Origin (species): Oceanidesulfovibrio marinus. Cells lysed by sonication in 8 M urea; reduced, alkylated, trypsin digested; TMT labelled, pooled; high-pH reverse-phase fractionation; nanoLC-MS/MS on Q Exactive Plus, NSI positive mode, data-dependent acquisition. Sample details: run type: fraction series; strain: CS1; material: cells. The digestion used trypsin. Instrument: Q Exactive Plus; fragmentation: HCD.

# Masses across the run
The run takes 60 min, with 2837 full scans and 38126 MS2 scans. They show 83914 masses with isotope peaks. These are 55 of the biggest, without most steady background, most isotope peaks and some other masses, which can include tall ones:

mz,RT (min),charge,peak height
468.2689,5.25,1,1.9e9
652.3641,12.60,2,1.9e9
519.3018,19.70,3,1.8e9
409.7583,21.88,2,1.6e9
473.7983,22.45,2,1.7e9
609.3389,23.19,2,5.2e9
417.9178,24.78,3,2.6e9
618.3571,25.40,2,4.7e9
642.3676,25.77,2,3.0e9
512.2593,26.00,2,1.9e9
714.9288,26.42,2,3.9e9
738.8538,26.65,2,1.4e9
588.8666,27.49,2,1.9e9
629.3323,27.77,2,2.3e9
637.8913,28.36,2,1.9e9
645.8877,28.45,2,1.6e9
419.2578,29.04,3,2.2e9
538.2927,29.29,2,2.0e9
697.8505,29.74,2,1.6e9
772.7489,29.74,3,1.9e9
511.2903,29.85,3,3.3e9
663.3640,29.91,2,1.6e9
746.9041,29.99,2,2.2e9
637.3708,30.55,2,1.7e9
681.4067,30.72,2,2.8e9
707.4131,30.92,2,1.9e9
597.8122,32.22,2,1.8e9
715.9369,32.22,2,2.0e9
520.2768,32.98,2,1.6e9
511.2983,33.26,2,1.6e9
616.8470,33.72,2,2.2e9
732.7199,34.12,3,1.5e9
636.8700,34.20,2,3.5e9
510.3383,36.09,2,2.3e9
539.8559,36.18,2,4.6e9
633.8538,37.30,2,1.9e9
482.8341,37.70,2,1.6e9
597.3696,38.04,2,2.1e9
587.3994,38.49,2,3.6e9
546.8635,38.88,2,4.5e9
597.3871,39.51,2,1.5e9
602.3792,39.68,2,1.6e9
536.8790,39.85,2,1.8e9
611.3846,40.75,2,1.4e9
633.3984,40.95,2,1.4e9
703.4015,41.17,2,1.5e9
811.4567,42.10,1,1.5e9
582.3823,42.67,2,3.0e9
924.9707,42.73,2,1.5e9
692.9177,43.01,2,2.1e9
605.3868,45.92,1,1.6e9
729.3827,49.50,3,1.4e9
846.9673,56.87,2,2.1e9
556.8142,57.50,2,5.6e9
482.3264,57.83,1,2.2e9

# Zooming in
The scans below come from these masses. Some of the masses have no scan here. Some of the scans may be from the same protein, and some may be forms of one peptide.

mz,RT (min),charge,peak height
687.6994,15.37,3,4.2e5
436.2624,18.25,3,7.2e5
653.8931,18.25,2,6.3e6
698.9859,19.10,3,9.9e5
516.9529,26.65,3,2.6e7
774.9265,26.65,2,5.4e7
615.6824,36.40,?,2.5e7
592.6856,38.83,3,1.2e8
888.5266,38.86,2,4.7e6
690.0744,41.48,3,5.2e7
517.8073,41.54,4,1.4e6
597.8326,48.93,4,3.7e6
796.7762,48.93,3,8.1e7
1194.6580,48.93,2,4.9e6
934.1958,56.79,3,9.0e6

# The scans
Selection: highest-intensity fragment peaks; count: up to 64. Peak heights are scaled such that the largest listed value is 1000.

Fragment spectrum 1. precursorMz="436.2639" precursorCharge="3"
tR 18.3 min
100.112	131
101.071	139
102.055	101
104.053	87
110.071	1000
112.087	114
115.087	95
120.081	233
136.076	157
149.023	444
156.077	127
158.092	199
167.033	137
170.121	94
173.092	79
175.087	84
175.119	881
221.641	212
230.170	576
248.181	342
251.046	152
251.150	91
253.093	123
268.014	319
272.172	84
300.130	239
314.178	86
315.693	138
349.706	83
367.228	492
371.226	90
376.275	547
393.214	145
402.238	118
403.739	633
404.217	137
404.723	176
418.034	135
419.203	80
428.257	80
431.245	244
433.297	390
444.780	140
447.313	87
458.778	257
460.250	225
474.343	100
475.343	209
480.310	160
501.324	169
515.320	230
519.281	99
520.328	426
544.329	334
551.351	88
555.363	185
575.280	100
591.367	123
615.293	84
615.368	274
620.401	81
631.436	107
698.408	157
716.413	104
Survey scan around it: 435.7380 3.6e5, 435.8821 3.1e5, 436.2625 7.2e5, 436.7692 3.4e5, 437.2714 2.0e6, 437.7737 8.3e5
Top hit: [TMT6plex]-NSLATASGK[TMT6plex]
Est. probability: 99%
Labelled peaks: cleaved tag at 230.17; y1 at 376.28; b2 at 431.25; y2 at 433.30; y3 at 520.33; b3 at 544.33; y4 at 591.37; b4 at 615.37; b5-H2O at 698.41; b5 at 716.41

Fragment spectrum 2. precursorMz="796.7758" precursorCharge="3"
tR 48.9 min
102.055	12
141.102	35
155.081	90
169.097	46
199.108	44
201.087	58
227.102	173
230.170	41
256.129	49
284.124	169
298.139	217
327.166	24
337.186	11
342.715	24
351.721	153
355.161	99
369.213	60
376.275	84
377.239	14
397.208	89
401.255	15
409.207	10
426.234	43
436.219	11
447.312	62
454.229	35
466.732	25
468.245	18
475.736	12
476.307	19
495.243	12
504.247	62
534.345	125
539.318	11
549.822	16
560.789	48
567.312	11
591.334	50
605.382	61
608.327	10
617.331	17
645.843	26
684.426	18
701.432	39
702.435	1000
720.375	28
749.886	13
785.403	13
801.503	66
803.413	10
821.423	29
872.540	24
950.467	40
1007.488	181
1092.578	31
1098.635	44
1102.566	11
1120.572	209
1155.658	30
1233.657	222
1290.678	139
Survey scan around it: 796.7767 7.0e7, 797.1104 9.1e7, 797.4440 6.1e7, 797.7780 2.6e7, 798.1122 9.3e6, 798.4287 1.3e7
Top hit: [TMT6plex]-FVDETEGLLGPEAVPASAK[TMT6plex]
Est. probability: 99%
Labelled peaks: immonium E at 102.06; PA-CO internal at 141.10; GP internal at 155.08; PA internal at 169.10; PE-CO internal at 199.11; EA internal at 201.09; PE internal at 227.10; cleaved tag at 230.17; PAS internal at 256.13; GPE internal at 284.12; PEA internal at 298.14; PASA internal at 327.17; y5-H2O(2+) at 342.72; y5(2+) at 351.72; GPEA internal at 355.16; y1 at 376.28; b1 at 377.24; LGPE internal at 397.21; y6(2+) at 401.26; y2 at 447.31; b2 at 476.31; y3 at 534.35; y9(2+) at 549.82; b3 at 591.33; y4 at 605.38; y5-H2O at 684.43; y5 at 702.44; b4 at 720.38; y6 at 801.50; b5-H2O at 803.41; b5 at 821.42; y7 at 872.54; b6 at 950.47; b7 at 1007.49; a8 at 1092.58; y9 at 1098.64; b8-H2O at 1102.57; b8 at 1120.57; y10 at 1155.66; b9 at 1233.66; b10 at 1290.68

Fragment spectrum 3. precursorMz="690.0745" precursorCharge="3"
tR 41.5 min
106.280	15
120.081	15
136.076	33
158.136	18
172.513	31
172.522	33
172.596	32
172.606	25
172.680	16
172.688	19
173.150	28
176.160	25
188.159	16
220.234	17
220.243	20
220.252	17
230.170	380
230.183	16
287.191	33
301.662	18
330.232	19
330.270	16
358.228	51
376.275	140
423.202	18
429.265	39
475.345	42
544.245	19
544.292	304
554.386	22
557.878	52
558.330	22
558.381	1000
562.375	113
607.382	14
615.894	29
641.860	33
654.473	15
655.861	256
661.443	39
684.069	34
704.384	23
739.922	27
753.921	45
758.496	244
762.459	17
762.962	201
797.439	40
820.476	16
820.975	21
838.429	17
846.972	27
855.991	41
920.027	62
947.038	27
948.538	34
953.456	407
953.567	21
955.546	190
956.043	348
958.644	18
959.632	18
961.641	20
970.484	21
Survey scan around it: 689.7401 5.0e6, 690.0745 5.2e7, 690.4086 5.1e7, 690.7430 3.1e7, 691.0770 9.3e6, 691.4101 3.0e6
Top hit: [TMT6plex]-GAADFFDK[TMT6plex]PVSVK[TMT6plex]
Est. probability: 99%
Labelled peaks: immonium F at 120.08; cleaved tag at 230.17; b1 at 287.19; a2 at 330.23; b2 at 358.23; y1 at 376.28; b3 at 429.27; y2 at 475.35; b4 at 544.29; K[TMT6plex]PV internal at 554.39; y6(2+) at 558.38; y3 at 562.38; y7-NH3(2+) at 607.38; y7(2+) at 615.89; b8(2+) at 655.86; y4 at 661.44; p-H2O(3+) at 684.07; b9(2+) at 704.38; b10(2+) at 753.92; y5 at 758.50; y9(2+) at 762.96; b11(2+) at 797.44; y10(2+) at 820.48; y10(2+) iso1 at 820.98; b6 at 838.43; b12(2+) at 846.97; y11(2+) at 855.99; b7 at 953.46

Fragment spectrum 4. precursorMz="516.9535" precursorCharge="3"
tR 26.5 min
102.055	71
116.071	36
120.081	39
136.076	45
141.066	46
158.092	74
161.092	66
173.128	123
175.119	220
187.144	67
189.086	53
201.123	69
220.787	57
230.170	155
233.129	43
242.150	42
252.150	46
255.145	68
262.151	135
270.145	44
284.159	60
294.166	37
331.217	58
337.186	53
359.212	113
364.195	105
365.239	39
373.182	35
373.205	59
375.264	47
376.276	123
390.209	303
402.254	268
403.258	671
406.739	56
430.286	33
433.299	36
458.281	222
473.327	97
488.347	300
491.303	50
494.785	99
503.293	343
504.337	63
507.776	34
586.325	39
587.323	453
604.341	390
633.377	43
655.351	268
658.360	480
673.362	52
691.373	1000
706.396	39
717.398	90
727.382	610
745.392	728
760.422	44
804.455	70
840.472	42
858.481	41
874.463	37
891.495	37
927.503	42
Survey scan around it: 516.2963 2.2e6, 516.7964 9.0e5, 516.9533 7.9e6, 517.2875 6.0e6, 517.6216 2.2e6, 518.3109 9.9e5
Top hit: [TMT6plex]-EVEASISTIQSR
Est. probability: 99%
Labelled peaks: immonium E at 102.06; y1-NH3 at 158.09; ST-CO internal at 161.09; SI-CO internal at 173.13; y1 at 175.12; ST internal at 189.09; SI internal at 201.12; cleaved tag at 230.17; IQ internal at 242.15; y4(2+) at 252.15; y2 at 262.15; a1 at 331.22; y6-H2O(2+) at 337.19; b1 at 359.21; y3-NH3 at 373.18; y3 at 390.21; a2 at 430.29; b2 at 458.28; y4 at 503.29; y5-H2O at 586.33; b3 at 587.32; y5 at 604.34; b4 at 658.36; y6-H2O at 673.36; y6 at 691.37; a5 at 717.40; b5-H2O at 727.38; b5 at 745.39; y7 at 804.46; b6-H2O at 840.47; b6 at 858.48; y8-NH3 at 874.46; y8 at 891.50; b7-H2O at 927.50

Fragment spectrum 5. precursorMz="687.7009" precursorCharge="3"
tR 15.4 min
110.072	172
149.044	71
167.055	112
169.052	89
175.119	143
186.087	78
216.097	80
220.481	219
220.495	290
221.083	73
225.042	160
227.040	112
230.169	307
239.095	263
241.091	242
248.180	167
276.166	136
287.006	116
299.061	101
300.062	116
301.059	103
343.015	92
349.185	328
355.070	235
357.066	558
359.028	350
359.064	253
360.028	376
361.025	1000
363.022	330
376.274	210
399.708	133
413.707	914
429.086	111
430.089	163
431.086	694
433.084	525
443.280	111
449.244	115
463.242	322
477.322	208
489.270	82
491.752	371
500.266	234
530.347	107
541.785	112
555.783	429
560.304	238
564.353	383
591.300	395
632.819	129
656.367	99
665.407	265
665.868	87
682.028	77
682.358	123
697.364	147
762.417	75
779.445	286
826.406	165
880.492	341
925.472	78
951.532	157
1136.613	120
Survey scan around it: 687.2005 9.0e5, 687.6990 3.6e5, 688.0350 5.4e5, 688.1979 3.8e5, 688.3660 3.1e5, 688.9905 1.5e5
Top hit: [TMT6plex]-QMAHEVGQATNTSTK[TMT6plex]
Est. probability: 95%
Labelled peaks: immonium H at 110.07; GQ internal at 186.09; TN internal at 216.10; cleaved tag at 230.17; b4(2+) at 349.19; y1 at 376.27; b5(2+) at 413.71; b6(2+) at 463.24; y2 at 477.32; b2 at 489.27; b7(2+) at 491.75; b8(2+) at 555.78; b3 at 560.30; y3 at 564.35; b9(2+) at 591.30; b10-H2O(2+) at 632.82; y4 at 665.41; p-NH3(3+) at 682.03; p-NH3(3+) iso1 at 682.36; b4 at 697.36; y5-NH3 at 762.42; y5 at 779.45; b5 at 826.41; y6 at 880.49; b6 at 925.47; y7 at 951.53; y9 at 1136.61

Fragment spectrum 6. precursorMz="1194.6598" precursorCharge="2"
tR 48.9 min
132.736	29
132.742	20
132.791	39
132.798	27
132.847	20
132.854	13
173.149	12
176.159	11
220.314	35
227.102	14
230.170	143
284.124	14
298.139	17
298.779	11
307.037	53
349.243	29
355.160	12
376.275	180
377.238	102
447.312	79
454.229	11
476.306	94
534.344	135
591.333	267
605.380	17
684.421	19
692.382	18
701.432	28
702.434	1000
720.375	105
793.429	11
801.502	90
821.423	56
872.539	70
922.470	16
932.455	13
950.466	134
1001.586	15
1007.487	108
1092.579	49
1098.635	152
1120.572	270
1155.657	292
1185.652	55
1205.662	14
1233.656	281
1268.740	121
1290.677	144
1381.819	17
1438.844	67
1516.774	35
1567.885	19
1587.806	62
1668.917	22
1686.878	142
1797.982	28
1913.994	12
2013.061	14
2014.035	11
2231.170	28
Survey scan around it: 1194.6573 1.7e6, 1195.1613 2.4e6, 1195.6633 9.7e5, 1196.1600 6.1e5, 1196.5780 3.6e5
The same neutral mass as scan 2, in a different charge state and at about the same time. The peaks in common include that scan's y2, y3, y4, y5, y6, y7, y9 and y10.
Top hit: [TMT6plex]-FVDETEGLLGPEAVPASAK[TMT6plex]
Est. probability: 99%
Labelled peaks: PE internal at 227.10; cleaved tag at 230.17; GPE internal at 284.12; PEA internal at 298.14; a1 at 349.24; GPEA internal at 355.16; y1 at 376.28; b1 at 377.24; y2 at 447.31; b2 at 476.31; y3 at 534.34; b3 at 591.33; y4 at 605.38; y5-H2O at 684.42; a4 at 692.38; y5 at 702.43; b4 at 720.38; a5 at 793.43; y6 at 801.50; b5 at 821.42; y7 at 872.54; a6 at 922.47; b6-H2O at 932.46; b6 at 950.47; y8 at 1001.59; b7 at 1007.49; a8 at 1092.58; y9 at 1098.64; b8 at 1120.57; y10 at 1155.66; p-H2O(2+) at 1185.65; a9 at 1205.66; b9 at 1233.66; y11 at 1268.74; b10 at 1290.68; y12 at 1381.82; y13 at 1438.84; b12 at 1516.77; y14 at 1567.89; b13 at 1587.81; b14 at 1686.88; y16 at 1797.98

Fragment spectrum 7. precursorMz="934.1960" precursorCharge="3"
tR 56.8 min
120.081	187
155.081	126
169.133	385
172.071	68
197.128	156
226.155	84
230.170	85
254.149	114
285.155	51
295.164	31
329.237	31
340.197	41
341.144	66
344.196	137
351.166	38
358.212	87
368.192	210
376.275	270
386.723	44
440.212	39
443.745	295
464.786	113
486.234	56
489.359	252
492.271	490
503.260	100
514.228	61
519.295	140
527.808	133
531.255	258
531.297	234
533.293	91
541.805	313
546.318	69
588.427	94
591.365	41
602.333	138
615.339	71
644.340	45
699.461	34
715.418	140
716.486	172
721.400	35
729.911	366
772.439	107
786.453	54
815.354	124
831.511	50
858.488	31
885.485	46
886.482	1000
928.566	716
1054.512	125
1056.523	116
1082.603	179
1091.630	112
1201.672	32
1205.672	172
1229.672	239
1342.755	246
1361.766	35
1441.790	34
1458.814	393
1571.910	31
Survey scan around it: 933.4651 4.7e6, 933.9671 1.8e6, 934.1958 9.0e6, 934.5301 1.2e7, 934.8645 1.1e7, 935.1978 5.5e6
Top hit: [TMT6plex]-VSN[Deamidated]ALGNPVFLPGVNYPDQVLK[TMT6plex]
Est. probability: 98%
Labelled peaks: immonium F at 120.08; PG internal at 155.08; PV-CO internal at 169.13; GN internal at 172.07; PV internal at 197.13; cleaved tag at 230.17; PGV internal at 254.15; LGN internal at 285.16; b1 at 329.24; PDQ internal at 341.14; PVF internal at 344.20; FLP internal at 358.21; GNPV internal at 368.19; y1 at 376.28; PDQV internal at 440.21; y6(2+) at 464.79; y2 at 489.36; PGVNY internal at 531.26; b3 at 531.30; y7(2+) at 546.32; y3 at 588.43; b4 at 602.33; y4-NH3 at 699.46; b5 at 715.42; y4 at 716.49; y11-NH3(2+) at 721.40; y11(2+) at 729.91; b6 at 772.44; y12(2+) at 786.45; y5 at 831.51; a7 at 858.49; b7 at 886.48; y6 at 928.57; b9 at 1082.60; y7 at 1091.63; a10 at 1201.67; y8 at 1205.67; b10 at 1229.67; b11 at 1342.76; y10 at 1361.77; y11-NH3 at 1441.79; y11 at 1458.81; y12 at 1571.91

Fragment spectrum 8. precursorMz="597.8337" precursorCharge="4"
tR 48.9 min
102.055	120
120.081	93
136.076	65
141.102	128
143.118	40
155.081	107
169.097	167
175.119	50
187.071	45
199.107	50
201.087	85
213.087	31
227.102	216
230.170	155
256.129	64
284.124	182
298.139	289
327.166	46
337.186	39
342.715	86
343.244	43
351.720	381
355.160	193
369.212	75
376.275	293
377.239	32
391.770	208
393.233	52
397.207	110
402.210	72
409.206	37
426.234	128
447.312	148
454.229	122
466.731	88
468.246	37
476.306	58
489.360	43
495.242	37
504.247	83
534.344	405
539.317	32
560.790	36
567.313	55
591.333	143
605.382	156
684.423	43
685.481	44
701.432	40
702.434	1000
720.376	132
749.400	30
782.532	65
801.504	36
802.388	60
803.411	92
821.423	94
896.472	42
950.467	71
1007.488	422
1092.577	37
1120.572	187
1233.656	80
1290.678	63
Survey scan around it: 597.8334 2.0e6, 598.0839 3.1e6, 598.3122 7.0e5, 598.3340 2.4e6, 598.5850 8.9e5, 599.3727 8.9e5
Same neutral mass as scan 2, in a different charge state and at about the same time. Recurring here: scan 2's b10, y1, y2, y3, y4, y5, y5(2+) and y6.
Top hit: [TMT6plex]-FVDETEGLLGPEAVPASAK[TMT6plex]
Est. probability: 99%
Labelled peaks: immonium E at 102.06; immonium F at 120.08; PA-CO internal at 141.10; GP internal at 155.08; PA internal at 169.10; EG internal at 187.07; PE-CO internal at 199.11; EA internal at 201.09; PE internal at 227.10; cleaved tag at 230.17; PAS internal at 256.13; GPE internal at 284.12; PEA internal at 298.14; PASA internal at 327.17; y5-H2O(2+) at 342.72; y5(2+) at 351.72; GPEA internal at 355.16; y1 at 376.28; b1 at 377.24; LGPE internal at 397.21; y2 at 447.31; b2 at 476.31; y3 at 534.34; b3 at 591.33; y4 at 605.38; y5-H2O at 684.42; y5 at 702.43; b4 at 720.38; y6 at 801.50; b5-H2O at 803.41; b5 at 821.42; b6 at 950.47; b7 at 1007.49; a8 at 1092.58; b8 at 1120.57; b9 at 1233.66; b10 at 1290.68

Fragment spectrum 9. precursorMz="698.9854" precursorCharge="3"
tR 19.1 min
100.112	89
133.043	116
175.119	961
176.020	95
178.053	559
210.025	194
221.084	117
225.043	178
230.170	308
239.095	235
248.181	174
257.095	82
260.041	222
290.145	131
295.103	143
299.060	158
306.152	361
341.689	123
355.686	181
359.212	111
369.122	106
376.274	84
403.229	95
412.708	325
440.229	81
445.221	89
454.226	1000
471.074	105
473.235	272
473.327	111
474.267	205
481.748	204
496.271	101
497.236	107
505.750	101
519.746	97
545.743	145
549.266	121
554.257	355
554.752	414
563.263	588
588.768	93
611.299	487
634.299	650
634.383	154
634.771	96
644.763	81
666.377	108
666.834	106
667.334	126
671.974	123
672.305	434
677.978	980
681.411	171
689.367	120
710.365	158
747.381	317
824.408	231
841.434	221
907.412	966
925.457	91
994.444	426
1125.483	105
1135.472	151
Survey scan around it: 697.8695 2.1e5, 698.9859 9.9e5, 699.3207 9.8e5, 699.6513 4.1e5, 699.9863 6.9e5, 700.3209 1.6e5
Top hit: no confident match

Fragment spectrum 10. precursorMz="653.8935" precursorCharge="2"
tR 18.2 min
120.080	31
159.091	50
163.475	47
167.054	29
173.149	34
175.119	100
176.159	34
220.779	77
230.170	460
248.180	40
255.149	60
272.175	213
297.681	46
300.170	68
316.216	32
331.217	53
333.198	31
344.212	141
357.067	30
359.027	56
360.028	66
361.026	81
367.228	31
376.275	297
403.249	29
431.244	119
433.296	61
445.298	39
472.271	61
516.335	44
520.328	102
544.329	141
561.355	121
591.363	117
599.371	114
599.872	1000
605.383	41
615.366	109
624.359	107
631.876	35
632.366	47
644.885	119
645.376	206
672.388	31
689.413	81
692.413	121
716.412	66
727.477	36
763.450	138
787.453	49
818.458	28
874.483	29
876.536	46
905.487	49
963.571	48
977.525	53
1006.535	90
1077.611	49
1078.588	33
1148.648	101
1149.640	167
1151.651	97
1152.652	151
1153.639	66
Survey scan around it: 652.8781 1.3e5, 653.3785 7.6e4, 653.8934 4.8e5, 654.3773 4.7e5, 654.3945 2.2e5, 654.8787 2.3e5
The same neutral mass as scan 1, at another charge and at about the same time. Shared peaks include scan 1's b2, b3, b4, b5, y1, y2, y3 and y4.
Top hit: [TMT6plex]-NSLATASGK[TMT6plex]
Est. probability: 99%
Labelled peaks: cleaved tag at 230.17; a1 at 316.22; b1 at 344.21; y1 at 376.28; a2 at 403.25; b2 at 431.24; y2 at 433.30; a3 at 516.34; y3 at 520.33; b3 at 544.33; y4 at 591.36; b4 at 615.37; p-H2O(2+) at 644.89; p-NH3(2+) at 645.38; y5 at 692.41; b5 at 716.41; y6 at 763.45; b6 at 787.45; b7 at 874.48; y7 at 876.54; y8 at 963.57

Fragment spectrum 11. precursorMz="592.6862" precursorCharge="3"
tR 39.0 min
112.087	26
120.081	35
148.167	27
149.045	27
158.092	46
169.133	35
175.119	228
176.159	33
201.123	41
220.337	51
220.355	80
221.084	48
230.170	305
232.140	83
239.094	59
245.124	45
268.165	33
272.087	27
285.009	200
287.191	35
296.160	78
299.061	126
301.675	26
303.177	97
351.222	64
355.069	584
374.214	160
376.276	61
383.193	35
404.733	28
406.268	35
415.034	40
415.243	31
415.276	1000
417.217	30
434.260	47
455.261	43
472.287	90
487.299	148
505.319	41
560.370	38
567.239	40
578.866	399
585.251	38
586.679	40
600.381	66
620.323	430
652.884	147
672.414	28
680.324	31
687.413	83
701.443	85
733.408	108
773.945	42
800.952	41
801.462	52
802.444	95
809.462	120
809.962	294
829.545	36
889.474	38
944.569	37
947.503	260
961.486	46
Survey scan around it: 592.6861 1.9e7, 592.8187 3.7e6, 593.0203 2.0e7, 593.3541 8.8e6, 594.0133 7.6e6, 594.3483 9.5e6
Top hit: [TMT6plex]-GFADLVDK[TMT6plex]PISR
Est. probability: 99%
Labelled peaks: immonium R-NH3 at 112.09; immonium F at 120.08; y1-NH3 at 158.09; y1 at 175.12; IS internal at 201.12; cleaved tag at 230.17; y2-NH3 at 245.12; b1 at 287.19; a2 at 406.27; y5(2+) at 415.28; b2 at 434.26; y4-NH3 at 455.26; y4 at 472.29; y8(2+) at 578.87; p-H2O(3+) at 586.68; b4 at 620.32; b8(2+) at 652.88; b5 at 733.41; b11(2+) at 801.46; y5 at 829.55; y6 at 944.57; b7 at 947.50

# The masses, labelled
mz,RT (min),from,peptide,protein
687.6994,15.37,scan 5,[TMT6plex]-QMAHEVGQATNTSTK[TMT6plex],Chemotaxis protein (A0ABX6NDN5)
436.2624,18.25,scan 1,[TMT6plex]-NSLATASGK[TMT6plex],Chemotaxis protein (A0ABX6NDN5)
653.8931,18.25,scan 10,[TMT6plex]-NSLATASGK[TMT6plex],Chemotaxis protein (A0ABX6NDN5)
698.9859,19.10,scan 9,no label,-
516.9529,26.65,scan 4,[TMT6plex]-EVEASISTIQSR,Chemotaxis protein (A0ABX6NDN5)
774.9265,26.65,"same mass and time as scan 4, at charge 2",[TMT6plex]-EVEASISTIQSR,Chemotaxis protein (A0ABX6NDN5)
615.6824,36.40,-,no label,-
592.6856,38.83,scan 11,[TMT6plex]-GFADLVDK[TMT6plex]PISR,Chemotaxis protein (A0ABX6NDN5)
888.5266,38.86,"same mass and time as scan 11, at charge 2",[TMT6plex]-GFADLVDK[TMT6plex]PISR,Chemotaxis protein (A0ABX6NDN5)
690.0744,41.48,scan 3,[TMT6plex]-GAADFFDK[TMT6plex]PVSVK[TMT6plex],Chemotaxis protein (A0ABX6NDN5)
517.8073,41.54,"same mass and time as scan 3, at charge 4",[TMT6plex]-GAADFFDK[TMT6plex]PVSVK[TMT6plex],Chemotaxis protein (A0ABX6NDN5)
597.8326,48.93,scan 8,[TMT6plex]-FVDETEGLLGPEAVPASAK[TMT6plex],Chemotaxis protein (A0ABX6NDN5)
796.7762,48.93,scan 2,[TMT6plex]-FVDETEGLLGPEAVPASAK[TMT6plex],Chemotaxis protein (A0ABX6NDN5)
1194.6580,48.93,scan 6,[TMT6plex]-FVDETEGLLGPEAVPASAK[TMT6plex],Chemotaxis protein (A0ABX6NDN5)
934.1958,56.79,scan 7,[TMT6plex]-VSN[Deamidated]ALGNPVFLPGVNYPDQVLK[TMT6plex],Chemotaxis protein (A0ABX6NDN5)

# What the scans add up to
- Scans 1, 2, 3, 4, 5, 6, 7, 8, 10 and 11: 7 peptides of Chemotaxis protein (E8L03_04815, A0ABX6NDN5). These scans cover residues 69-87, 98-106, 138-149, 394-405, 548-584 and 666-678 of its 694 residues.